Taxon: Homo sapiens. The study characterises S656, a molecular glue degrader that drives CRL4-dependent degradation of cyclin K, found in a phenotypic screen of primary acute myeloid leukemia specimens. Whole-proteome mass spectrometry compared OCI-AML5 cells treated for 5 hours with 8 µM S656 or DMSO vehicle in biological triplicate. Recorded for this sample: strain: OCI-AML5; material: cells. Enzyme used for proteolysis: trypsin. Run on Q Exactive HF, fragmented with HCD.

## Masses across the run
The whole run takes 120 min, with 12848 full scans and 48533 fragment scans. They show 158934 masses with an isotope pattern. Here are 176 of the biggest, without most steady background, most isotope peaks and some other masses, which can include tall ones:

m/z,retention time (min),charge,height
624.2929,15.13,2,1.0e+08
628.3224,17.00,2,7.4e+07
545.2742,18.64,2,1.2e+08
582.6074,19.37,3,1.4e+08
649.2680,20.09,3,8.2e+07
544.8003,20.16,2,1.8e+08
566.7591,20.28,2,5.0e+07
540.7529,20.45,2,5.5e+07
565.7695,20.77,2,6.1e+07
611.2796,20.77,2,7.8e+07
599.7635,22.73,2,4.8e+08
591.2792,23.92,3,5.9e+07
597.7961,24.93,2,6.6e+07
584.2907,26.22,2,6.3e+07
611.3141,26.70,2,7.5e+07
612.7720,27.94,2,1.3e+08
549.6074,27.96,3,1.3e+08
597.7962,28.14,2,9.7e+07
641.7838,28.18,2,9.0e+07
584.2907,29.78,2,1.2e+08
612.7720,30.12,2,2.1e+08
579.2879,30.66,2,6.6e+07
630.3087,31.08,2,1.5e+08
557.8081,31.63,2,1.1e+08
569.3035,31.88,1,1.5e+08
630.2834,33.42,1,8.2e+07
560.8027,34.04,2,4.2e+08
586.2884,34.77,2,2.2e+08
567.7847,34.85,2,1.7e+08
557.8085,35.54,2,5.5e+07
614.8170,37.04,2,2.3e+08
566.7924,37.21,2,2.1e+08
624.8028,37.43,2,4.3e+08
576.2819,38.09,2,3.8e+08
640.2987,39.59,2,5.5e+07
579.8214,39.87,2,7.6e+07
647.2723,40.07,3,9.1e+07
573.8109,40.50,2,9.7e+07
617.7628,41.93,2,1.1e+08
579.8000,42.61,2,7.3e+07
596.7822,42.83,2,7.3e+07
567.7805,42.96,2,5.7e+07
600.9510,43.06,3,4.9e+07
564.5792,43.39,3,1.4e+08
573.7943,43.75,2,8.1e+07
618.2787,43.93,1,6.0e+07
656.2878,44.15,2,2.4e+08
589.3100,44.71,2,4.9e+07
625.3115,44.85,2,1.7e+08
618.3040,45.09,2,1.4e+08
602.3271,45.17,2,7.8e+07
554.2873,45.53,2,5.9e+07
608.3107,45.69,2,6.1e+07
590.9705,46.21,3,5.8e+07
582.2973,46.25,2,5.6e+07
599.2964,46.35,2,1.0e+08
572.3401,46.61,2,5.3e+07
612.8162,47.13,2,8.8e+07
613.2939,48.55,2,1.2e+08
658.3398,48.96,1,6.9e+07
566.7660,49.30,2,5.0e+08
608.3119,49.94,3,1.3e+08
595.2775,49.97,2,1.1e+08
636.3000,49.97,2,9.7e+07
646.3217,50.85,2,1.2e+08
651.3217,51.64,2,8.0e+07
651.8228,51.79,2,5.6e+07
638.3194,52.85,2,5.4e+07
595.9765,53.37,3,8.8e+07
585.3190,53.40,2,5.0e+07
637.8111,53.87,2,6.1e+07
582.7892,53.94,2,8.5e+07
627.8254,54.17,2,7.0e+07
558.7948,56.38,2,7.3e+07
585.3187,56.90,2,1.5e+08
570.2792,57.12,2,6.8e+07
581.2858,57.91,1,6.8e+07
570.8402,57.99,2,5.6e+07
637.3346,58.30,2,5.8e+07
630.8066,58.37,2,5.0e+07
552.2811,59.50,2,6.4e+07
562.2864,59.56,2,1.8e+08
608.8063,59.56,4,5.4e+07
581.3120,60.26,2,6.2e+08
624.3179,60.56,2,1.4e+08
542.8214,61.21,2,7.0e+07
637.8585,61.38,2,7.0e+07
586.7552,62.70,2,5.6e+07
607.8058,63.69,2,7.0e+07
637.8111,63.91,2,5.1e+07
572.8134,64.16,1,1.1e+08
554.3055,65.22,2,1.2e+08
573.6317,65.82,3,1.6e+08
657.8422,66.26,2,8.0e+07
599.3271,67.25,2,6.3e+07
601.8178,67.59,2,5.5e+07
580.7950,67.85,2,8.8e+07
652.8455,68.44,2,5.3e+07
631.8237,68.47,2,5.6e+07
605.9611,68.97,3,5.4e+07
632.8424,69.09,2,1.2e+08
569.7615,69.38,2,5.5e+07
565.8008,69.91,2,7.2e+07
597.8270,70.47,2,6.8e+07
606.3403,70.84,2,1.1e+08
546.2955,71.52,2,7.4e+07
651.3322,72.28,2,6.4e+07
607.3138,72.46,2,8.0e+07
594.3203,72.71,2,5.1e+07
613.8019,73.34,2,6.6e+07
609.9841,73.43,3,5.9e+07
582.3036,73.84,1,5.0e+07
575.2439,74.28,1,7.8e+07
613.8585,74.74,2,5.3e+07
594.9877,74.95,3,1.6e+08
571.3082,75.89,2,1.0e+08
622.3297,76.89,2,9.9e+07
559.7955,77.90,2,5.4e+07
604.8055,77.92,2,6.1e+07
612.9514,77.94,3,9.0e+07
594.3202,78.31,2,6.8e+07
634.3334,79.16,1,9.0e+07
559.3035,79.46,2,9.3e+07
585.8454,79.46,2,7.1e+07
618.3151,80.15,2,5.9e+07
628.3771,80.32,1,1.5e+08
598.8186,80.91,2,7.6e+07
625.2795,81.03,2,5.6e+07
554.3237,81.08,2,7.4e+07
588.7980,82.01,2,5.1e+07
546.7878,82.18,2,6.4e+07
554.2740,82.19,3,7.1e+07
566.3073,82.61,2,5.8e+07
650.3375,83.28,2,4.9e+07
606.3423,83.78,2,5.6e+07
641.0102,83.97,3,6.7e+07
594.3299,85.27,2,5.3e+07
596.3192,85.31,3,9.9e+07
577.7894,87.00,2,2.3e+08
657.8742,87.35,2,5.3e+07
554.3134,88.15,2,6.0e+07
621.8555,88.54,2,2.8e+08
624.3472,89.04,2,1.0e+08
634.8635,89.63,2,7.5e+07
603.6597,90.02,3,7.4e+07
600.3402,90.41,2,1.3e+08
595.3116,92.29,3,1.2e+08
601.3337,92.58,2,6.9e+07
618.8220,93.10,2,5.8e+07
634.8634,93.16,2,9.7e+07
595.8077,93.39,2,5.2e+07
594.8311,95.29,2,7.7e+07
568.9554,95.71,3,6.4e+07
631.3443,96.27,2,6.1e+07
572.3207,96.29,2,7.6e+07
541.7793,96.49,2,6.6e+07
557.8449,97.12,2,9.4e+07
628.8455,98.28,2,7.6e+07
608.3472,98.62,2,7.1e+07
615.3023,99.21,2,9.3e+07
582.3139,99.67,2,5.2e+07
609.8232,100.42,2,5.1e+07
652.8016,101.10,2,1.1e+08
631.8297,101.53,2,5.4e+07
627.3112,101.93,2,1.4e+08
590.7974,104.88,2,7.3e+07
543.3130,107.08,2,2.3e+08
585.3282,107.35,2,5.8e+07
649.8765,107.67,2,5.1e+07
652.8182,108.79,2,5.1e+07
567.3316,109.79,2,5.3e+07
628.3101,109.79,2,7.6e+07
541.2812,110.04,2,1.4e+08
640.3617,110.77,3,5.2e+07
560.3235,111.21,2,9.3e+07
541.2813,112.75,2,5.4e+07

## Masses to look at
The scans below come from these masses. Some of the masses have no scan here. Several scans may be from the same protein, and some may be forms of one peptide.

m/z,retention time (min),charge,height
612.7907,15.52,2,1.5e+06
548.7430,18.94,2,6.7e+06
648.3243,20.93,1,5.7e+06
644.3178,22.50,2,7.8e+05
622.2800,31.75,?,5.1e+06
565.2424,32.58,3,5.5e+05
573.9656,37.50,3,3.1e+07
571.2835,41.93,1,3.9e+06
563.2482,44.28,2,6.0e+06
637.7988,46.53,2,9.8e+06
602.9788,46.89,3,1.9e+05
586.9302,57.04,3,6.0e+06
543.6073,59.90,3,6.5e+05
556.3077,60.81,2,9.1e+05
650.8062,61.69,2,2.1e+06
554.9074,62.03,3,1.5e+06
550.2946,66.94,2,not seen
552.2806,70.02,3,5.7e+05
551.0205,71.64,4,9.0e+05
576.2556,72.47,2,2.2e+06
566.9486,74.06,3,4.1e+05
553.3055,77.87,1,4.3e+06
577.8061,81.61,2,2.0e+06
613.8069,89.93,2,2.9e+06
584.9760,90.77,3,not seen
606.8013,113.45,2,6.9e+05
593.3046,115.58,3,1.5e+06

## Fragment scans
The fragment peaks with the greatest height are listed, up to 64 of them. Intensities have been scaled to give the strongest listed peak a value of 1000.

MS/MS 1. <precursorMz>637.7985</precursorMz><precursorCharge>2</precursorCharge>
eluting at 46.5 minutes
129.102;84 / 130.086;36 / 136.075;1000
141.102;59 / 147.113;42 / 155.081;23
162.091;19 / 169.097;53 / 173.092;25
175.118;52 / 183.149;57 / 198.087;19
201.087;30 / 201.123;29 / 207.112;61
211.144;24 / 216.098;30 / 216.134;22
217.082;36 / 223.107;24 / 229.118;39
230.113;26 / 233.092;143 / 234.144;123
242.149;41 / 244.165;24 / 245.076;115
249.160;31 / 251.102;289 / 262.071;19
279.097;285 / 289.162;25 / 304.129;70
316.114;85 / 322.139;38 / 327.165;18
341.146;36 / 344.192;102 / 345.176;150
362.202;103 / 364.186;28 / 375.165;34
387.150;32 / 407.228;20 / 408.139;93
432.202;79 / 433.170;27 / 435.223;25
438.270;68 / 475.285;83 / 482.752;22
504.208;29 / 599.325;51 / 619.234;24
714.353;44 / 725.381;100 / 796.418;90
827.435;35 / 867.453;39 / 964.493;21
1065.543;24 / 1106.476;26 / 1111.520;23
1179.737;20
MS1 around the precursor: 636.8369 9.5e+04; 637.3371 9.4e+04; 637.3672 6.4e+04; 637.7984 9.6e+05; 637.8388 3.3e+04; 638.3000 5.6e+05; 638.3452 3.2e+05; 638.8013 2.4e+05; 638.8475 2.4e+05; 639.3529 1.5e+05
Call: YDEAASYIQSK
Estimated probability: 0.99
Matched peaks:
129.102	y(1)-H2O
130.086	y(1)-NH3
136.075	imm Y
147.113	y(1)
173.092	int EA-CO
198.087	int QS-H2O
201.087	int EA
216.098	int QS
216.134	y(2)-H2O
217.082	int DE-CO
230.113	int AAS
234.144	y(2)
242.149	int IQ
245.076	int DE
251.102	a(2)
279.097	b(2)
304.129	int ASY-H2O
316.114	int DEA
322.139	int ASY
344.192	y(3)-H2O
345.176	y(3)-NH3
362.202	y(3)
364.186	int SYI
387.150	int DEAA
408.139	b(3)
435.223	int ASYI
475.285	y(4)
619.234	b(6)-H2O
725.381	y(6)
796.418	y(7)
867.453	y(8)
1111.520	y(10)

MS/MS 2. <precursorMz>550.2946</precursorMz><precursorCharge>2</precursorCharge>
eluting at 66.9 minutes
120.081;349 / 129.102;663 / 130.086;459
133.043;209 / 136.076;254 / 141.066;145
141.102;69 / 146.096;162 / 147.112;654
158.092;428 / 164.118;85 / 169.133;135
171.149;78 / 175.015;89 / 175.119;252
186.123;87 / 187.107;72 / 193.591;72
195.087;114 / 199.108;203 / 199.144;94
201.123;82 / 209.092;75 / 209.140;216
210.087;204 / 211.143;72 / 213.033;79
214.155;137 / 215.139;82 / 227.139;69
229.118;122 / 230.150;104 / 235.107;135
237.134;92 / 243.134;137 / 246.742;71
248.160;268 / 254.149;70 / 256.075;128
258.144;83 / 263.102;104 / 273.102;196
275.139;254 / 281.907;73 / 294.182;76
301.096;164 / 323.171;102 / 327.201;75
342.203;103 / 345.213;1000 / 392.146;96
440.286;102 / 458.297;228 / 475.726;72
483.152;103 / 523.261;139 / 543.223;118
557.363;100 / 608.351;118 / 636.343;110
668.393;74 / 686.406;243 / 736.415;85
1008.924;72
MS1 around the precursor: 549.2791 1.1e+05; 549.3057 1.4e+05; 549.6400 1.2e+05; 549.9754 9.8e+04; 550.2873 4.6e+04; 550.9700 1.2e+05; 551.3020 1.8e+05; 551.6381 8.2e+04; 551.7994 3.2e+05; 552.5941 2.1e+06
Call: (+26)-NC(cam)LEVLPTK
Estimated probability: 0.90
Matched peaks:
129.102	y(1)-H2O
130.086	y(1)-NH3
133.043	imm C(cam)
141.066	b(1)
147.112	y(1)
230.150	y(2)-H2O
248.160	y(2)
273.102	a(2)
301.096	b(2)
327.201	y(3)-H2O
342.203	int LEV
345.213	y(3)
440.286	y(4)-H2O
458.297	y(4)
543.223	b(4)
557.363	y(5)
668.393	y(6)-H2O
686.406	y(6)

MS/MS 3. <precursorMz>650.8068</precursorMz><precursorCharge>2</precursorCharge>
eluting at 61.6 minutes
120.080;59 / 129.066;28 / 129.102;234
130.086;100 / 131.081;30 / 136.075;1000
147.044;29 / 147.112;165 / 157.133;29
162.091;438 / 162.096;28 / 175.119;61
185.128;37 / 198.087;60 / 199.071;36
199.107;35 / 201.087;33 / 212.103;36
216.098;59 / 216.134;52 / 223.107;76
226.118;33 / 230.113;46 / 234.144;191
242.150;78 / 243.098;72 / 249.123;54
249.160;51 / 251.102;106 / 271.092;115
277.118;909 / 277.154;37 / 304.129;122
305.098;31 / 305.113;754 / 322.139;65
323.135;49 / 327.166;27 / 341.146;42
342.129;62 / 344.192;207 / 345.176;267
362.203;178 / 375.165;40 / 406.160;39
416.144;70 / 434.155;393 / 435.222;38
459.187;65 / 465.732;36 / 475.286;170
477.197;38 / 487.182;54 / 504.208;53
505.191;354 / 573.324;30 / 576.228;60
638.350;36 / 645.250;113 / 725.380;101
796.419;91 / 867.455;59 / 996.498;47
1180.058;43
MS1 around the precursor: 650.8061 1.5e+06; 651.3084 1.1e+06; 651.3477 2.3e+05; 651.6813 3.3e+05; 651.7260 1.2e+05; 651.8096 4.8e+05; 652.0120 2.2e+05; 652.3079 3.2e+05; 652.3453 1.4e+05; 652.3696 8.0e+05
Compared with scan 1, this peptide measures about 26.02 Da heavier. The peaks in common include that scan's y(1), y(2), y(3), y(4), y(6), y(7) and y(8). Shifted by that mass: that scan's b(2) to 305.113, b(3) to 434.155.
Call: (+26)-YDEAASYIQSK
Estimated probability: 0.90
Matched peaks:
129.102	y(1)-H2O
130.086	y(1)-NH3
136.075	imm Y
147.112	y(1)
162.091	a(1)
198.087	int QS-H2O
201.087	int EA
212.103	int AAS-H2O
216.098	int QS
216.134	y(2)-H2O
223.107	int SY-CO
230.113	int AAS
234.144	y(2)
242.150	int IQ
249.160	int YI-CO
251.102	int SY
277.118	a(2)
277.154	int YI
304.129	int ASY-H2O
305.113	b(2)
322.139	int ASY
344.192	y(3)-H2O
345.176	y(3)-NH3
362.203	y(3)
406.160	a(3)
416.144	b(3)-H2O
434.155	b(3)
435.222	int ASYI
475.286	y(4)
477.197	a(4)
487.182	b(4)-H2O
505.191	b(4)
576.228	b(5)
638.350	y(5)
645.250	b(6)-H2O
725.380	y(6)
796.419	y(7)
867.455	y(8)
996.498	y(9)

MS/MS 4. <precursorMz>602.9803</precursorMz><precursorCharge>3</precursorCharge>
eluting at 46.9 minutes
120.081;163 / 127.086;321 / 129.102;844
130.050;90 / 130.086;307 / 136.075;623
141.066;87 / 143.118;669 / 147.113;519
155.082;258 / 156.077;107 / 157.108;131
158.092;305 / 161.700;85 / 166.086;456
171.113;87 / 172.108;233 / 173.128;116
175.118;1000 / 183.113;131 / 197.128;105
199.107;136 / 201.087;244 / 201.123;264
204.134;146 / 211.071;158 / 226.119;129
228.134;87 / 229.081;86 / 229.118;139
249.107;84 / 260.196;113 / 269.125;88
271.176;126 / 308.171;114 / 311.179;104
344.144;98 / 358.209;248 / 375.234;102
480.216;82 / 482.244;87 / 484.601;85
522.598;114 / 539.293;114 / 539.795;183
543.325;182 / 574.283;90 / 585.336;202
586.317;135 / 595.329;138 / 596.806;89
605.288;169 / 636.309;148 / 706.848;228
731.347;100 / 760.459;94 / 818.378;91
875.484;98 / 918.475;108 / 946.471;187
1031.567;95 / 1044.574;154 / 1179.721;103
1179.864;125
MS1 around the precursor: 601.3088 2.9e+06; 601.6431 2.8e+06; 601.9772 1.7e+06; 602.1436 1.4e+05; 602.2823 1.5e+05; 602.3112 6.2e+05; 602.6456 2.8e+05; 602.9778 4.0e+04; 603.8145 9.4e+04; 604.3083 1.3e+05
Call: no confident match

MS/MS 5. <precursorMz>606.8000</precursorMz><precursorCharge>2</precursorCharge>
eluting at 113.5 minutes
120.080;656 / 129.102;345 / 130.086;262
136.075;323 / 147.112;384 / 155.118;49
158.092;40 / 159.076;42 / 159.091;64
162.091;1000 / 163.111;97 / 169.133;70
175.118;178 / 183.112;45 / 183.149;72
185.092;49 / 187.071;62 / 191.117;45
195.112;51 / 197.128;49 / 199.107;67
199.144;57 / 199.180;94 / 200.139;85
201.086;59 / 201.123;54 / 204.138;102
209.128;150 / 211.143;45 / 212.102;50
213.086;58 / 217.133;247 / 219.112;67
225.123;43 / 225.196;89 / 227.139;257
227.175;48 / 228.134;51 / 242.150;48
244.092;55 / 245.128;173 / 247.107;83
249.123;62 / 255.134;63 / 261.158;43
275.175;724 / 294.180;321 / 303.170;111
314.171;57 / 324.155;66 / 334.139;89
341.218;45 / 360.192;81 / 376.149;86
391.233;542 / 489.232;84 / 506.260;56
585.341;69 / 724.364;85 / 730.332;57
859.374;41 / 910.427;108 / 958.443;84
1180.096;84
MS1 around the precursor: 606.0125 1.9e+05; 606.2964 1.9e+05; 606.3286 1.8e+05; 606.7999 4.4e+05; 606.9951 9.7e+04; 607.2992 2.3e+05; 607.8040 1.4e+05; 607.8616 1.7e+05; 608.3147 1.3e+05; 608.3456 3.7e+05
Call: (+26)-LYGEFADPFK
Estimated probability: 0.90
Matched peaks:
120.080	imm F
129.102	y(1)-H2O
130.086	y(1)-NH3
136.075	imm Y
147.112	y(1)
159.076	int GE-CO
185.092	int DP-CO
187.071	int GE
191.117	int FA-CO
213.086	int DP
217.133	int PF-CO
219.112	int FA
245.128	int PF
275.175	a(2)
294.180	y(2)
303.170	b(2)
334.139	int GEF
360.192	b(3)
391.233	y(3)
489.232	b(4)
506.260	y(4)
724.364	y(6)
910.427	y(8)

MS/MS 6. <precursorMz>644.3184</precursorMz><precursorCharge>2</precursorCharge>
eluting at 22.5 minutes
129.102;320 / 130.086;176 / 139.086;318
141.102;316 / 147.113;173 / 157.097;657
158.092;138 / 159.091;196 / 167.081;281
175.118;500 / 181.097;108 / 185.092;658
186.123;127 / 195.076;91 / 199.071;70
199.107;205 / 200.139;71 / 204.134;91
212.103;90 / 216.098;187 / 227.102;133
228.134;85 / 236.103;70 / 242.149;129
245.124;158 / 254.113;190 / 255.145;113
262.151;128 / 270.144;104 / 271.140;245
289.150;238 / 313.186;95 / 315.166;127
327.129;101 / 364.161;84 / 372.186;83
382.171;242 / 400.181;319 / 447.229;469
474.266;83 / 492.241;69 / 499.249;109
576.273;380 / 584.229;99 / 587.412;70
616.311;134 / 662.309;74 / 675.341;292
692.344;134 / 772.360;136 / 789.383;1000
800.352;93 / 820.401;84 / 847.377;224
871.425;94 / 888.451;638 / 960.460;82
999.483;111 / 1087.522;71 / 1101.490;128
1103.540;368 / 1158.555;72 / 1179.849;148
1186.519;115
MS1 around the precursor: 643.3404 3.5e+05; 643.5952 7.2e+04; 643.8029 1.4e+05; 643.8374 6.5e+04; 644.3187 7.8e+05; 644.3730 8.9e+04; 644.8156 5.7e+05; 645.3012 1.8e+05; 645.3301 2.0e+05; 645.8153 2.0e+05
Call: (+26)-ASSQVNVEGQSR
Estimated probability: 0.85
Matched peaks:
157.097	a(2)
158.092	y(1)-NH3
167.081	b(2)-H2O
175.118	y(1)
185.092	b(2)
200.139	int QV-CO
216.098	int SQ
228.134	int QV
245.124	y(2)-NH3
254.113	b(3)-H2O
262.151	y(2)
313.186	int VNV
315.166	int SQV
372.186	a(4)
382.171	b(4)-H2O
400.181	b(4)
447.229	y(4)
499.249	b(5)
576.273	y(5)
675.341	y(6)
772.360	y(7)-NH3
789.383	y(7)
871.425	y(8)-NH3
888.451	y(8)
999.483	y(9)-NH3
1103.540	y(10)

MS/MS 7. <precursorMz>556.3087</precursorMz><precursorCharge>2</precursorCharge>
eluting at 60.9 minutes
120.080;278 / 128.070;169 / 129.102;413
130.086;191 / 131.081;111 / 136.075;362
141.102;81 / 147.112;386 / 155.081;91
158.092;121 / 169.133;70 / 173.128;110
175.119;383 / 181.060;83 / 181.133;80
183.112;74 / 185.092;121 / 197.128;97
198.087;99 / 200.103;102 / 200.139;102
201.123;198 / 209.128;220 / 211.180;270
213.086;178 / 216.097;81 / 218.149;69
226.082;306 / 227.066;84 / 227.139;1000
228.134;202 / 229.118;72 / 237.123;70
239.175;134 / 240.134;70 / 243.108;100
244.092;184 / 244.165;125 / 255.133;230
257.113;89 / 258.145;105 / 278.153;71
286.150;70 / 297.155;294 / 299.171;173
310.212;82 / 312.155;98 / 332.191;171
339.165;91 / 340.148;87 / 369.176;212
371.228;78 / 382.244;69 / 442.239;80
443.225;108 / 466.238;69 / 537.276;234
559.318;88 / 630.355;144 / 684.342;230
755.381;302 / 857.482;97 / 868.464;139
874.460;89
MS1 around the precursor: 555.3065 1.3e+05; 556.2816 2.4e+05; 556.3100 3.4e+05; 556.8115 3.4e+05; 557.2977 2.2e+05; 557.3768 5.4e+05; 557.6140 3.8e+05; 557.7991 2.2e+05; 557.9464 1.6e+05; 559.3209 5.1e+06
Call: (+26)-EVNLAVQNAK
Estimated probability: 0.90
Matched peaks:
128.070	a(1)
129.102	y(1)-H2O
130.086	y(1)-NH3
147.112	y(1)
200.139	y(2)-H2O
201.123	y(2)-NH3
218.149	y(2)
227.139	a(2)
237.123	b(2)-H2O
255.133	b(2)
299.171	int NLA
332.191	y(3)
369.176	b(3)
442.239	y(4)-H2O
443.225	y(4)-NH3
559.318	y(5)
630.355	y(6)
857.482	y(8)

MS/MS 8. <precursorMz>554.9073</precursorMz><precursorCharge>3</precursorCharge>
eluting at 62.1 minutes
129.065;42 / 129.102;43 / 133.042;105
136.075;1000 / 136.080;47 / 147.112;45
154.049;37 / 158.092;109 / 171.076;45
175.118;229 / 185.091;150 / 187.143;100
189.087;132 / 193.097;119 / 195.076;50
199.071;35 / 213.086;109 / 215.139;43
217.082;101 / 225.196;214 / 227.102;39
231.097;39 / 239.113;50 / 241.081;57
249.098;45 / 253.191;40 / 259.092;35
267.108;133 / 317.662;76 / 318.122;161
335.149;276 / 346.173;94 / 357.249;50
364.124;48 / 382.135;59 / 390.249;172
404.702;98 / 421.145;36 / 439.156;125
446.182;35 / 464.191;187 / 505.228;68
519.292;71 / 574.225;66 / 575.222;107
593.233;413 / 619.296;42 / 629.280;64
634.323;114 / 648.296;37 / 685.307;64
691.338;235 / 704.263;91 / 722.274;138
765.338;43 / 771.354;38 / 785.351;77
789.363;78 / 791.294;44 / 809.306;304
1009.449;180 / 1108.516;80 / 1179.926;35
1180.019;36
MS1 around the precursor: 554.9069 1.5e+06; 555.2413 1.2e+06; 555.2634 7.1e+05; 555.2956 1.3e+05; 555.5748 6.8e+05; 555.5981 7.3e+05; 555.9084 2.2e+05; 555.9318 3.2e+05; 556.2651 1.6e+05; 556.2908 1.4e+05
Call: (+26)-IIHEDGYSEEEC(cam)R
Estimated probability: 0.90
Matched peaks:
133.042	imm C(cam)
136.075	imm Y
158.092	y(1)-NH3
175.118	y(1)
189.087	int SE-CO
199.071	int SE-H2O
217.082	int SE
225.196	a(2)
231.097	int EE-CO
239.113	int HE-CO
241.081	int EE-H2O
249.098	int HE-H2O
253.191	b(2)
259.092	int EE
267.108	int HE
317.662	b(5)++
318.122	y(2)-NH3
335.149	y(2)
346.173	b(6)++
364.124	int HED-H2O
382.135	int HED
390.249	b(3)
439.156	int HEDG
446.182	y(3)-H2O
464.191	y(3)
519.292	b(4)
575.222	y(4)-H2O
593.233	y(4)
634.323	b(5)
691.338	b(6)
704.263	y(5)-H2O
722.274	y(5)
791.294	y(6)-H2O
809.306	y(6)

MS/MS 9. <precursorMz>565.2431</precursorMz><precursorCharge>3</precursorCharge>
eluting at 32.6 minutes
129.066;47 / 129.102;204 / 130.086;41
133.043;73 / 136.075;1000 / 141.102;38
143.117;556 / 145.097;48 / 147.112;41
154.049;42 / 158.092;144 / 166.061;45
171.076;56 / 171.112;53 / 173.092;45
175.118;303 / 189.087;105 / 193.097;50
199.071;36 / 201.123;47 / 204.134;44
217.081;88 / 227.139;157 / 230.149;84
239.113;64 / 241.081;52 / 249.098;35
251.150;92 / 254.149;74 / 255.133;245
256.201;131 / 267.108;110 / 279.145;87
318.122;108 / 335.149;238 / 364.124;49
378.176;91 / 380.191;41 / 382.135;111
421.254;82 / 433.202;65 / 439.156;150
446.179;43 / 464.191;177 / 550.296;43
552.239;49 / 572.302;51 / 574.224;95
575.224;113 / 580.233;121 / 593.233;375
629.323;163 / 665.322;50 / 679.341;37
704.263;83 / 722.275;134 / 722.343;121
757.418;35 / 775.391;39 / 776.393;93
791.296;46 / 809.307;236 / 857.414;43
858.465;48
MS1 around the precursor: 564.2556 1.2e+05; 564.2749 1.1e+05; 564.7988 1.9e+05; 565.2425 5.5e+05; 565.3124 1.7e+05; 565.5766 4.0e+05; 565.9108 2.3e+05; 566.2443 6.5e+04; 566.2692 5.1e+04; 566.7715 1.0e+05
Compared with scan 8, this peptide measures about 31.01 Da heavier. Shared peaks include that scan's y(1), y(2), y(3), y(4), y(5) and y(6). Shifted by that mass: that scan's b(3) to 421.254, b(4) to 550.296, b(5) to 665.322, b(6) to 722.343.
Call: (cam)-IIHEDGYSEEEC(cam)R
Estimated probability: 0.85
Matched peaks:
133.043	imm C(cam)
136.075	imm Y
143.117	a(1)
158.092	y(1)-NH3
171.112	b(1)
175.118	y(1)
189.087	int SE-CO
199.071	int SE-H2O
217.081	int SE
239.113	int HE-CO
249.098	int HE-H2O
251.150	int IH
256.201	a(2)
267.108	int HE
318.122	y(2)-NH3
335.149	y(2)
364.124	int HED-H2O
380.191	int IHE
382.135	int HED
421.254	b(3)
439.156	int HEDG
446.179	y(3)-H2O
464.191	y(3)
550.296	b(4)
575.224	y(4)-H2O
593.233	y(4)
665.322	b(5)
704.263	y(5)-H2O
722.275	y(5)
722.343	b(6)
791.296	y(6)-H2O
809.307	y(6)

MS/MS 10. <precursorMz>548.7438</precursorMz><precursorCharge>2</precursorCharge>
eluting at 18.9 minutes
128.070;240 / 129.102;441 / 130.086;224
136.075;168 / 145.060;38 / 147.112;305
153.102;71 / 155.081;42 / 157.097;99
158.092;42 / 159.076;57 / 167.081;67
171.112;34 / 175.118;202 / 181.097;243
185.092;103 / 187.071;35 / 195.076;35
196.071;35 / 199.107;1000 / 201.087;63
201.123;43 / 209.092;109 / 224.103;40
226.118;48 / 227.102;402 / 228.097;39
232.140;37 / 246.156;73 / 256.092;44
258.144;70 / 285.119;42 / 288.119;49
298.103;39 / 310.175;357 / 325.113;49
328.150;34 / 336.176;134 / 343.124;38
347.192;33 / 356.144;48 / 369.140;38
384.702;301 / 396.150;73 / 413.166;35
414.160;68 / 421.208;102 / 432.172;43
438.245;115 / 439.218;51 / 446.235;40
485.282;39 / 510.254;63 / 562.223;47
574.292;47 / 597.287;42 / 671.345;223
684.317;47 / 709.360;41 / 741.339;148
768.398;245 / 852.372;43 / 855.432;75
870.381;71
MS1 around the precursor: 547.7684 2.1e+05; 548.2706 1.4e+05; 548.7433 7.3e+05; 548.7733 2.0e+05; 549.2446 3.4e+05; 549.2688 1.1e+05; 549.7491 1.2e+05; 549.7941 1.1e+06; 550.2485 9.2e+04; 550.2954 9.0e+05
Call: (+26)-EAEGSSAEYK
Estimated probability: 0.90
Matched peaks:
128.070	a(1)
129.102	y(1)-H2O
130.086	y(1)-NH3
136.075	imm Y
145.060	int GS
147.112	y(1)
159.076	int SA
187.071	int EG
199.107	a(2)
201.087	int AE
209.092	b(2)-H2O
227.102	b(2)
288.119	int SAE
310.175	y(2)
328.150	a(3)
356.144	b(3)
413.166	b(4)
421.208	y(3)-H2O
439.218	y(3)
510.254	y(4)
597.287	y(5)
684.317	y(6)
741.339	y(7)
852.372	y(8)-H2O
870.381	y(8)

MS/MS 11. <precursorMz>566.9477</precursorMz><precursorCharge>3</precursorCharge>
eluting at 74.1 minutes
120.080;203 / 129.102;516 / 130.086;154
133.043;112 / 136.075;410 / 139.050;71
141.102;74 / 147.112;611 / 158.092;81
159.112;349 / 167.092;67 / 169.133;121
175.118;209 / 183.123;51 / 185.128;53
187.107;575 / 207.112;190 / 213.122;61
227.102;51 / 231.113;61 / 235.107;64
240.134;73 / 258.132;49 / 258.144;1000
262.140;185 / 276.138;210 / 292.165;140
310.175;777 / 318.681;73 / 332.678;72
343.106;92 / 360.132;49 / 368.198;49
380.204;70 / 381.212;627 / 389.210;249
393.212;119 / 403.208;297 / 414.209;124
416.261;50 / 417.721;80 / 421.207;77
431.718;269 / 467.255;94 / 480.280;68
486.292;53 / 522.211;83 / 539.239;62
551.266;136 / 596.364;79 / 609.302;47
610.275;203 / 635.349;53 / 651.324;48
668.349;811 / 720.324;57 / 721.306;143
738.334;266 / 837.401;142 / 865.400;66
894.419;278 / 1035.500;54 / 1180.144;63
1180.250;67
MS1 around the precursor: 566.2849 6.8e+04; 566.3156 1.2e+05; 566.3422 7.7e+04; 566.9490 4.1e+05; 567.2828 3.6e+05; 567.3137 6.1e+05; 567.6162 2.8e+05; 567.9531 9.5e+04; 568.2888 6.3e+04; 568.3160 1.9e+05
Call: (+26)-RLWADHGVQAC(cam)FGR
Estimated probability: 0.85
Matched peaks:
120.080	imm F
133.043	imm C(cam)
158.092	y(1)-NH3
175.118	y(1)
183.123	b(1)
360.132	int QAC(cam)
403.208	b(6)++
431.718	b(7)++
522.211	y(4)-NH3
539.239	y(4)
610.275	y(5)
651.324	b(5)-NH3
668.349	b(5)
721.306	y(6)-NH3
738.334	y(6)
837.401	y(7)
894.419	y(8)

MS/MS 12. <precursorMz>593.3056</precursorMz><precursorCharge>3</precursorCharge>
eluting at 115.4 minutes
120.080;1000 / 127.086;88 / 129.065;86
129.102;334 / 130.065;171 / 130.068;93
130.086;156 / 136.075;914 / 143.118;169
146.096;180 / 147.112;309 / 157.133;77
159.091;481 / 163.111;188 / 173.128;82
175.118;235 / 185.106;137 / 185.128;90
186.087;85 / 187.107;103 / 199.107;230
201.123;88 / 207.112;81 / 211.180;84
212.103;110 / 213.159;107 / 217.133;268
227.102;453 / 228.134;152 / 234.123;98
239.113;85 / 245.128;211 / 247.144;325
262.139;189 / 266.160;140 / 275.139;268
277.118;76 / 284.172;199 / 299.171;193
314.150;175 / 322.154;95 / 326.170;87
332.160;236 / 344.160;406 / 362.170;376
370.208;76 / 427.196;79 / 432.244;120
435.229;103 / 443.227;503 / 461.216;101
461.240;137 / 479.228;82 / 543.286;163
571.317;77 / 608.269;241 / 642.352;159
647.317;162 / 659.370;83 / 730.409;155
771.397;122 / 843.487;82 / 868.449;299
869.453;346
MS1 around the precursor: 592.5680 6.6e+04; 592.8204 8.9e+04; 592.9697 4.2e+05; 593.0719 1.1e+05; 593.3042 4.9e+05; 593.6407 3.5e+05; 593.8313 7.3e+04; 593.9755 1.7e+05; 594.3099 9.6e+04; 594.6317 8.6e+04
Call: (+26)-FASFEAQGALANIAVDK
Estimated probability: 0.90
Matched peaks:
120.080	imm F
129.102	y(1)-H2O
130.086	y(1)-NH3
146.096	a(1)
147.112	y(1)
217.133	a(2)
245.128	b(2)
262.139	y(2)
299.171	int LAN
314.150	b(3)-H2O
332.160	b(3)
370.208	int QGAL
432.244	y(4)
461.216	b(4)-H2O
479.228	b(4)
608.269	b(5)
659.370	y(6)
730.409	y(7)
843.487	y(8)

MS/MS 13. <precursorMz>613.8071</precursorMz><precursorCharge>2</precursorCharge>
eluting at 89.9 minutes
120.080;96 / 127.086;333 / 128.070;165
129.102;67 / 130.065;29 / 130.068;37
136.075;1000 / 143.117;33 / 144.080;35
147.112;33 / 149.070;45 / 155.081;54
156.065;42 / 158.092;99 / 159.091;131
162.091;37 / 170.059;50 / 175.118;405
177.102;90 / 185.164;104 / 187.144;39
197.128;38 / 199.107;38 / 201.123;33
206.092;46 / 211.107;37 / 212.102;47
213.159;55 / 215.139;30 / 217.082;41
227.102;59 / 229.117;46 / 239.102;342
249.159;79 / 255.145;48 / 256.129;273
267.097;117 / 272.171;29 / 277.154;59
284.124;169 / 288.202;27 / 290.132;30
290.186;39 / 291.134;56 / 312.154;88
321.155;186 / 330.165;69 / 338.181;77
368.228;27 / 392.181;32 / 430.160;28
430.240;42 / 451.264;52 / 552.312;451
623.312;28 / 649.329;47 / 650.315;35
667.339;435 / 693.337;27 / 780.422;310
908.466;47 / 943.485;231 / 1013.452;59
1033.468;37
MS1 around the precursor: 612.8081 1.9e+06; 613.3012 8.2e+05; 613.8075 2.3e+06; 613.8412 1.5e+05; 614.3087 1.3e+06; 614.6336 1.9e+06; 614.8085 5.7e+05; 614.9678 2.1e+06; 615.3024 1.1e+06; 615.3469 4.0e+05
Call: (+26)-QEYLDTLYR
Estimated probability: 0.90
Matched peaks:
127.086	a(1)
136.075	imm Y
155.081	b(1)
158.092	y(1)-NH3
175.118	y(1)
187.144	int TL-CO
197.128	int TL-H2O
201.123	int LD-CO
215.139	int TL
217.082	int DT
229.117	int LD
249.159	int YL-CO
256.129	a(2)
267.097	b(2)-NH3
277.154	int YL
284.124	b(2)
312.154	int LDT-H2O
321.155	y(2)-NH3
330.165	int LDT
338.181	y(2)
392.181	int YLD
430.160	b(3)-NH3
451.264	y(3)
552.312	y(4)
649.329	y(5)-H2O
650.315	y(5)-NH3
667.339	y(5)
780.422	y(6)
943.485	y(7)

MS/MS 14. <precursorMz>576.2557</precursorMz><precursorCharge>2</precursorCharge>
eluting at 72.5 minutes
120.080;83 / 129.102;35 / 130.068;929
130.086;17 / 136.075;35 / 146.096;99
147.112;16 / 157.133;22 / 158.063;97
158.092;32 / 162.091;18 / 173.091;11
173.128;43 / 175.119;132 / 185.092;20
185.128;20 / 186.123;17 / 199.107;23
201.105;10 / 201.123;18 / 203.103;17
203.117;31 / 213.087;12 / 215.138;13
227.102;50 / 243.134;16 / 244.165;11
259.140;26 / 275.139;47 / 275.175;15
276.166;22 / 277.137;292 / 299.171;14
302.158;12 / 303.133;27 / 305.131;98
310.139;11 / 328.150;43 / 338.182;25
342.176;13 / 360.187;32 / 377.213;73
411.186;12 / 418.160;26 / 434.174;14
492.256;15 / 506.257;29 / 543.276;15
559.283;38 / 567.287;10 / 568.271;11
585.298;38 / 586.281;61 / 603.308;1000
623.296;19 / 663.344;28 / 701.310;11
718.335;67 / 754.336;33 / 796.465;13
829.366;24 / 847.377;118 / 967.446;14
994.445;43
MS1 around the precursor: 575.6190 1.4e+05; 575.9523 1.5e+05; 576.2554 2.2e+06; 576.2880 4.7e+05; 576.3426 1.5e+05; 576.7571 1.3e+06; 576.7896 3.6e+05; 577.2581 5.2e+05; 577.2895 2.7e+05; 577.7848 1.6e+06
Call: (+26)-MFEDPETTR
Estimated probability: 0.90
Matched peaks:
120.080	imm F
130.068	a(1)
158.063	b(1)
158.092	y(1)-NH3
175.119	y(1)
185.092	int DP-CO
199.107	int PE-CO
203.103	int TT
213.087	int DP
227.102	int PE
259.140	y(2)-NH3
276.166	y(2)
277.137	a(2)
302.158	y(5)++
305.131	b(2)
310.139	int PET-H2O
328.150	int PET
360.187	y(3)-NH3
377.213	y(3)
434.174	b(3)
506.257	y(4)
585.298	y(5)-H2O
586.281	y(5)-NH3
603.308	y(5)
701.310	y(6)-NH3
718.335	y(6)
829.366	y(7)-H2O
847.377	y(7)
994.445	y(8)

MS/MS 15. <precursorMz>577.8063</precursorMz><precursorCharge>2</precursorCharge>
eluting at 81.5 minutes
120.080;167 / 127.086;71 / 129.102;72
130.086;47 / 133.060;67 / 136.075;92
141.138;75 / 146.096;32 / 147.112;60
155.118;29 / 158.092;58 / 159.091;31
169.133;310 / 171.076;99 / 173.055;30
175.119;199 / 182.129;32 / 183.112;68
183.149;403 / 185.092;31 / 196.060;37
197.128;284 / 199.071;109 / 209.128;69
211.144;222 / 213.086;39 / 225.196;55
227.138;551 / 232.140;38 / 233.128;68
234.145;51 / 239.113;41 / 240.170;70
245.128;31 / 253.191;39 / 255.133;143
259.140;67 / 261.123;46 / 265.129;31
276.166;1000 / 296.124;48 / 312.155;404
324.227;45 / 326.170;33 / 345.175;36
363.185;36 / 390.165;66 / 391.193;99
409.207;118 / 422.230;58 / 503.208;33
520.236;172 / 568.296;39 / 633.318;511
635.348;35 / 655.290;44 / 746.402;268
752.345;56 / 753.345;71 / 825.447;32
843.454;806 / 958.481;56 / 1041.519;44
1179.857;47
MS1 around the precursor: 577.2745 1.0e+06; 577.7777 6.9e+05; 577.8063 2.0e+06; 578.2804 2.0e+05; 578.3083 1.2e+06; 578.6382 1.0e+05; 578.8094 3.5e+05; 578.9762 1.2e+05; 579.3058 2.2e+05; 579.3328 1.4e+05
Call: (+26)-IGDPLLEDTR
Estimated probability: 0.85
Matched peaks:
158.092	y(1)-NH3
169.133	a(2)
173.055	int GD
175.119	y(1)
183.149	int PL-CO
185.092	int DP-CO
197.128	b(2)
211.144	int PL
213.086	int DP
259.140	y(2)-NH3
276.166	y(2)
312.155	b(3)
324.227	int PLL
326.170	int DPL
391.193	y(3)
409.207	b(4)
422.230	y(7)++
503.208	y(4)-NH3
520.236	y(4)
568.296	int PLLED
633.318	y(5)
746.402	y(6)
825.447	y(7)-H2O
843.454	y(7)
958.481	y(8)

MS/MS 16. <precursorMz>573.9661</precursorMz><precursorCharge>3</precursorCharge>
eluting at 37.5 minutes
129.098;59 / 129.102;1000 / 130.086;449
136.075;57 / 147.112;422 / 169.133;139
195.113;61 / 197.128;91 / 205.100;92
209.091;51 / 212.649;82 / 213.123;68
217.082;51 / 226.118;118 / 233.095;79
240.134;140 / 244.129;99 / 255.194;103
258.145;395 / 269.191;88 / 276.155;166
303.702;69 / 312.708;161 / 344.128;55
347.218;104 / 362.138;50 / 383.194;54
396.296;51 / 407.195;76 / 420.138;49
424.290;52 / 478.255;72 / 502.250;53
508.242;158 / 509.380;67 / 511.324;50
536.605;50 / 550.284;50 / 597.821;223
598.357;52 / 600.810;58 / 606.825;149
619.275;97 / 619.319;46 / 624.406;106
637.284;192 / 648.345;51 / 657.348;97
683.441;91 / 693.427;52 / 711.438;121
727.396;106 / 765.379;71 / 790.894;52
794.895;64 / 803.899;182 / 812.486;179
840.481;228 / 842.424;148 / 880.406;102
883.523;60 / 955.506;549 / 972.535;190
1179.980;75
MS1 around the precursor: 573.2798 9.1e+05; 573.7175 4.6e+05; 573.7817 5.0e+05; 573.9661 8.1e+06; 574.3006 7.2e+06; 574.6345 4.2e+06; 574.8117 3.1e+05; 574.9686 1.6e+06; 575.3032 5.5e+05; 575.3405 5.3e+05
Call: SLMPRTLDGQITMEK
Estimated probability: 0.90
Matched peaks:
129.102	y(1)-H2O
130.086	y(1)-NH3
147.112	y(1)
258.145	y(2)-H2O
276.155	y(2)
344.128	int TME-H2O
362.138	int TME
407.195	y(3)
508.242	y(4)
550.284	b(10)++
597.821	b(11)-H2O++
606.825	b(11)++
648.345	b(12)-H2O++
657.348	b(12)++

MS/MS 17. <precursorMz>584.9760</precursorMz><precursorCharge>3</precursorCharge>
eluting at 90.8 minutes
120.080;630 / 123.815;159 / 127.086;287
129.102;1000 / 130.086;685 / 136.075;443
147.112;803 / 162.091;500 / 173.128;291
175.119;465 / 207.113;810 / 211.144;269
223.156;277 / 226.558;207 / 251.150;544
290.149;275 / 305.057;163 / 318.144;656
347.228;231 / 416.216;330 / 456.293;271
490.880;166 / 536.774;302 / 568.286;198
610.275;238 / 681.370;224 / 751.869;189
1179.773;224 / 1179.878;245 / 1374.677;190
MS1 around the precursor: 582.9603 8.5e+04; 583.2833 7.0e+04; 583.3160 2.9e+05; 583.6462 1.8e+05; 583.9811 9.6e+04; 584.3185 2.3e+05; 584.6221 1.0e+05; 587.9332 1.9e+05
Call: (+26)-YQLHLHESC(cam)VLSLK
Estimated probability: 0.40
Matched peaks:
129.102	y(1)-H2O
130.086	y(1)-NH3
136.075	imm Y
147.112	y(1)
162.091	a(1)
290.149	a(2)
318.144	b(2)
347.228	y(3)
536.774	y(9)++
568.286	b(4)
681.370	b(5)

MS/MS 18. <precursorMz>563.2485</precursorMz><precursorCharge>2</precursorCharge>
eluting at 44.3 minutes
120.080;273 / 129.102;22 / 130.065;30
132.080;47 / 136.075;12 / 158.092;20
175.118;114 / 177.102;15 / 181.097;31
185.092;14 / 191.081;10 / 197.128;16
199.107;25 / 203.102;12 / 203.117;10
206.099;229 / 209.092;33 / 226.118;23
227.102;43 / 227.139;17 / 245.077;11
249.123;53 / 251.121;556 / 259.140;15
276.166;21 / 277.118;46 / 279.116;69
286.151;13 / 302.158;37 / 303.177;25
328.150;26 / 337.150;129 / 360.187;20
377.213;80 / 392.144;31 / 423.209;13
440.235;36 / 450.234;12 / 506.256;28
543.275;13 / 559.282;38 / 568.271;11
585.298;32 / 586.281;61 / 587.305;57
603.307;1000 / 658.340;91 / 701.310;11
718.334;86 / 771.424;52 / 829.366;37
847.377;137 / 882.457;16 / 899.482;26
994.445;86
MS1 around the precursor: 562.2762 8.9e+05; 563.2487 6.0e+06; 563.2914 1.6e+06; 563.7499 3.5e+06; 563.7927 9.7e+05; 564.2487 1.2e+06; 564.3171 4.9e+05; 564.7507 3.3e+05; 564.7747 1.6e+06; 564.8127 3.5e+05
Against scan 14, this peptide measures about 26.01 Da lighter. Recurring here: that scan's y(2), y(3), y(4), y(5), y(5)++, y(6), y(7) and y(8). Moved by the same mass: that scan's b(2) to 279.116.
Call: MFEDPETTR
Estimated probability: 0.99
Matched peaks:
120.080	imm F
158.092	y(1)-NH3
175.118	y(1)
185.092	int TT-H2O
203.102	int TT
245.077	int ED
249.123	int FE-CO
251.121	a(2)
259.140	y(2)-NH3
276.166	y(2)
277.118	int FE
279.116	b(2)
302.158	y(5)++
328.150	int PET
360.187	y(3)-NH3
377.213	y(3)
392.144	int FED
506.256	y(4)
585.298	y(5)-H2O
586.281	y(5)-NH3
603.307	y(5)
701.310	y(6)-NH3
718.334	y(6)
829.366	y(7)-H2O
847.377	y(7)
994.445	y(8)
Probably co-isolated: EPQLAFHQR (2+), giving b(2) 227.102, y(2) 303.177, y(3) 440.235, y(4) 587.305, y(5) 658.340, y(6) 771.424, y(7) 899.482

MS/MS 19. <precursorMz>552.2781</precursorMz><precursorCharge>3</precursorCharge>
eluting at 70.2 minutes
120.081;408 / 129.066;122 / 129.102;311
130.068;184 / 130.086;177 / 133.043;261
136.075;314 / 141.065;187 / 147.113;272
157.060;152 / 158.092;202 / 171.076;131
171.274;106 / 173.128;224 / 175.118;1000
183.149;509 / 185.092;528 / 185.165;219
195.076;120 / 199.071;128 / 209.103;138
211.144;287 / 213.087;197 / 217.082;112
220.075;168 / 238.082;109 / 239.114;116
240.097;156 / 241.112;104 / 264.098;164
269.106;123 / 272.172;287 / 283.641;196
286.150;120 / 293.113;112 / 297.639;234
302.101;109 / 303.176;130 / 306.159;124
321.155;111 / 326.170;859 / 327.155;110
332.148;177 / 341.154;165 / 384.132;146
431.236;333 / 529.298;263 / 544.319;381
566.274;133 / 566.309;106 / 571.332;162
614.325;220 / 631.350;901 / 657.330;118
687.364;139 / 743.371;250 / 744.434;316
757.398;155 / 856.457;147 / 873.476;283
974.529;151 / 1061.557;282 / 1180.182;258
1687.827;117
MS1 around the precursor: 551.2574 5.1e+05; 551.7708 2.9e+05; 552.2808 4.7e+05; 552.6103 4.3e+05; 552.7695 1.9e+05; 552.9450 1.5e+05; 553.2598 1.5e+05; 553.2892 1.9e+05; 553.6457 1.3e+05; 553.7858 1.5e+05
Call: (+26)-LADMHSTEISLQQR
Estimated probability: 0.90
Matched peaks:
158.092	y(1)-NH3
175.118	y(1)
183.149	a(2)
211.144	b(2)
241.112	int MH-CO
269.106	int MH
286.150	y(2)-NH3
297.639	b(5)++
303.176	y(2)
326.170	b(3)
332.148	b(6)-H2O++
341.154	b(6)++
384.132	int DMH
431.236	y(3)
544.319	y(4)
614.325	y(5)-NH3
631.350	y(5)
744.434	y(6)
856.457	y(7)-NH3
873.476	y(7)
974.529	y(8)
1061.557	y(9)

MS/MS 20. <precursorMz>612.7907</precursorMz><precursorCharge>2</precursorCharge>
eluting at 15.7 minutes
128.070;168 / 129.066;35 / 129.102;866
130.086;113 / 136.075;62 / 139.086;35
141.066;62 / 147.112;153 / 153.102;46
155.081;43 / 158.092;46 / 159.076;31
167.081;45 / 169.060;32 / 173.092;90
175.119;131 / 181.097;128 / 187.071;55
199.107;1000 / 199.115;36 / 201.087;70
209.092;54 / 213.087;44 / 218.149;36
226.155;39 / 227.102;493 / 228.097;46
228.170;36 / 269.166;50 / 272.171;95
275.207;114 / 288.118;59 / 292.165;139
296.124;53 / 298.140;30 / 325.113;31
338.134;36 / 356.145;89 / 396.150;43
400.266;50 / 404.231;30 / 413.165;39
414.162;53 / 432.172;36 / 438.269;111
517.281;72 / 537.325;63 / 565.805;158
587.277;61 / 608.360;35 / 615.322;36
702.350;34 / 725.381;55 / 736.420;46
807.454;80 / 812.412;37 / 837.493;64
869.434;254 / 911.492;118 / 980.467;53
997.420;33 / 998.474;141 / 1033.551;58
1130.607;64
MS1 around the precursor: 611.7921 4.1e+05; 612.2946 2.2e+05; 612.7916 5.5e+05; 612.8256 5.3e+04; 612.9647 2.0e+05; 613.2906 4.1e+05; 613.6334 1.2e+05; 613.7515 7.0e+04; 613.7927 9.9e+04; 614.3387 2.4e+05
Compared with scan 10, the neutral mass is about 128.09 Da heavier. Recurring here: scan 10's b(2), b(3), b(4) and y(1). Shifted by that mass: scan 10's y(2) to 438.269 (y(3) here), y(5) to 725.381 (y(6) here), y(6) to 812.412 (y(7) here), y(7) to 869.434 (y(8) here), y(8) to 998.474 (y(9) here).
Call: (+26)-EAEGSSAEYKK
Estimated probability: 0.80
Matched peaks:
128.070	a(1)
129.102	y(1)-H2O
130.086	y(1)-NH3
136.075	imm Y
141.066	int SA-H2O
147.112	y(1)
159.076	int SA
169.060	int EG-H2O
173.092	int AE-CO
187.071	int EG
199.107	a(2)
201.087	int AE
209.092	b(2)-H2O
227.102	b(2)
275.207	y(2)
288.118	int SAE
292.165	int YK
338.134	b(3)-H2O
356.145	b(3)
413.165	b(4)
438.269	y(3)
725.381	y(6)
812.412	y(7)
869.434	y(8)
980.467	y(9)-H2O
998.474	y(9)

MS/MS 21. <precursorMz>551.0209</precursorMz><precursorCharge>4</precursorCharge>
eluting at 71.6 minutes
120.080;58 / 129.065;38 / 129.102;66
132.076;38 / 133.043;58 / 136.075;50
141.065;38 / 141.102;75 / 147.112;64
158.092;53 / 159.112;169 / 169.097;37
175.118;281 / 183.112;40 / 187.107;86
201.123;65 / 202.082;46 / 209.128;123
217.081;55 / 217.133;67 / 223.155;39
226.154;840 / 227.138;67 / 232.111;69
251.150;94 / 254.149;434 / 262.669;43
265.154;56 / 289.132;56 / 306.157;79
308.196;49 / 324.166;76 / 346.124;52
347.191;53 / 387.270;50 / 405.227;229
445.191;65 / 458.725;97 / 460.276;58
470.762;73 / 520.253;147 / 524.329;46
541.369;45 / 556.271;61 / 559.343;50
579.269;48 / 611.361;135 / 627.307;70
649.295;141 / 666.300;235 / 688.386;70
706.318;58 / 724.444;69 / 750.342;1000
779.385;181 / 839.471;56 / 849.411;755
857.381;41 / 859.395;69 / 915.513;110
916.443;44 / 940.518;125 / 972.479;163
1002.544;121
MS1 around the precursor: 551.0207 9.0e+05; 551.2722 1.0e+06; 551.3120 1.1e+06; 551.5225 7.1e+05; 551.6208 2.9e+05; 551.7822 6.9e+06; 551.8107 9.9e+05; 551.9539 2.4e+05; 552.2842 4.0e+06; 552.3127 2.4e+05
Call: (cam)-KPTDGASSSNC(cam)VTDISHLVR
Estimated probability: 0.50
Runners-up: KPTD(cam)GASSSNC(cam)VTDISHLVR, probability 0.20
The doubt is over which residue is modified.
Matched peaks (top candidate):
133.043	imm C(cam)
158.092	y(1)-NH3
175.118	y(1)
262.669	y(4)++
387.270	y(3)
470.762	y(8)++
524.329	y(4)
556.271	b(5)
611.361	y(5)
627.307	b(6)
724.444	y(6)
839.471	y(7)
940.518	y(8)

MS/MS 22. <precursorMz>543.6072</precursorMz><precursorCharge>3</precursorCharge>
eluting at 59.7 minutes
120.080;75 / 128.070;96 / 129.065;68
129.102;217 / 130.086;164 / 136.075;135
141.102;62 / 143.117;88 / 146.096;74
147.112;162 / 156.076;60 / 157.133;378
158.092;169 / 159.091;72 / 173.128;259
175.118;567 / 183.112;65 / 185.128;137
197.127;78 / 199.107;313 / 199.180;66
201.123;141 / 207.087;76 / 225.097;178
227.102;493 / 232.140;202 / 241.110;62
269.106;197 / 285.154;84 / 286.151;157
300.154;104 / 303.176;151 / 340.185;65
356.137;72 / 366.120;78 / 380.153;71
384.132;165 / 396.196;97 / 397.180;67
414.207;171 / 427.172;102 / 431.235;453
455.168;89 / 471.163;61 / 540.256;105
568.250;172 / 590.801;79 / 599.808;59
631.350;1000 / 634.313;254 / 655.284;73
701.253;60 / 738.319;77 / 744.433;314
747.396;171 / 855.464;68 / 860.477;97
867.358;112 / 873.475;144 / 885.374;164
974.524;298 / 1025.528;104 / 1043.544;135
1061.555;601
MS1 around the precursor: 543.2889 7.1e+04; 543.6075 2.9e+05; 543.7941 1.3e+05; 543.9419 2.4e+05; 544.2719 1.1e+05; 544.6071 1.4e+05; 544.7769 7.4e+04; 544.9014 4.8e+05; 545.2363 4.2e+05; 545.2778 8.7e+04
Against scan 19, the neutral mass is about 26.01 Da lighter. The peaks in common include that scan's y(1), y(2), y(3), y(5), y(6), y(7), y(8) and y(9). Shifted by that mass: scan 19's b(2) to 185.128, b(3) to 300.154.
Call: LADMHSTEISLQQR
Estimated probability: 0.99
Matched peaks:
157.133	a(2)
158.092	y(1)-NH3
173.128	int IS-CO
175.118	y(1)
183.112	int IS-H2O
185.128	b(2)
201.123	int IS
207.087	int HS-H2O
225.097	int HS
241.110	int MH-CO
269.106	int MH
286.151	y(2)-NH3
300.154	b(3)
303.176	y(2)
356.137	int MHS
384.132	int DMH
414.207	y(3)-NH3
431.235	y(3)
455.168	int ADMH
471.163	int DMHS
540.256	a(5)
568.250	b(5)
590.801	y(10)-H2O++
599.808	y(10)++
631.350	y(5)
655.284	b(6)
738.319	b(7)-H2O
744.433	y(6)
855.464	y(7)-H2O
867.358	b(8)-H2O
873.475	y(7)
885.374	b(8)
974.524	y(8)
1043.544	y(9)-H2O
1061.555	y(9)

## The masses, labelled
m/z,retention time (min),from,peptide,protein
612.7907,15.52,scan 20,(+26)-EAEGSSAEYKK (uncertain),"NASP, if the peptide is right"
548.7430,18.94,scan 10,(+26)-EAEGSSAEYK,NASP
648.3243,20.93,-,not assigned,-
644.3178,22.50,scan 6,(+26)-ASSQVNVEGQSR,RGS10
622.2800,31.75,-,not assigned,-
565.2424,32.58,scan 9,(cam)-IIHEDGYSEEEC(cam)R,GNAI2
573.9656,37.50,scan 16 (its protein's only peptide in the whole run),SLMPRTLDGQITMEK,HS3ST6 (rests on one peptide)
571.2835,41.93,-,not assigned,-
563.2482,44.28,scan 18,MFEDPETTR,EIF3E
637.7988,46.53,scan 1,YDEAASYIQSK,GNAI2
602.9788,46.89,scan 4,not assigned,-
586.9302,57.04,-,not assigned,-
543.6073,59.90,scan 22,LADMHSTEISLQQR,NUP155
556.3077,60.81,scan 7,(+26)-EVNLAVQNAK,ALDH9A1
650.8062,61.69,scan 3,(+26)-YDEAASYIQSK,GNAI2
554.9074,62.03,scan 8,(+26)-IIHEDGYSEEEC(cam)R,GNAI2
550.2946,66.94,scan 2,(+26)-NC(cam)LEVLPTK,UBR5
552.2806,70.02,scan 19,(+26)-LADMHSTEISLQQR,NUP155
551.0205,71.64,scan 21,(cam)-KPTDGASSSNC(cam)VTDISHLVR (uncertain),"NASP, if the peptide is right"
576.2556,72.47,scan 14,(+26)-MFEDPETTR,EIF3E
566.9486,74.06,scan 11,(+26)-RLWADHGVQAC(cam)FGR,GNAI2
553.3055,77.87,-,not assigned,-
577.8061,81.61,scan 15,(+26)-IGDPLLEDTR,ALDH9A1
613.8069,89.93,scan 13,(+26)-QEYLDTLYR,EIF3E
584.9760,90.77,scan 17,(+26)-YQLHLHESC(cam)VLSLK (only a guess),"TLE1 (or a close relative), if the peptide is right"
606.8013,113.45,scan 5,(+26)-LYGEFADPFK,NUP155
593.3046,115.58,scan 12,(+26)-FASFEAQGALANIAVDK,HLA-DRA

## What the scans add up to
- Scans 1, 3, 8, 9 and 11: 3 peptides of Guanine nucleotide-binding protein G(i) subunit alpha-2 (GNAI2, P04899). These scans cover residues 55-67, 130-143 and 297-307 of its 355 residues.
- Scans 5, 19 and 22: 2 peptides of Nuclear pore complex protein Nup155 (NUP155, O75694). These scans cover residues 1101-1114 and 1188-1197 of its 1391 residues.
- Scans 7 and 15: 2 peptides of 4-trimethylaminobutyraldehyde dehydrogenase (ALDH9A1, P49189). These scans cover residues 50-59 and 317-326 of its 494 residues.
- Scans 13, 14 and 18: 2 peptides of Eukaryotic translation initiation factor 3 subunit E (EIF3E, P60228). These scans cover residues 94-102 and 125-133 of its 445 residues.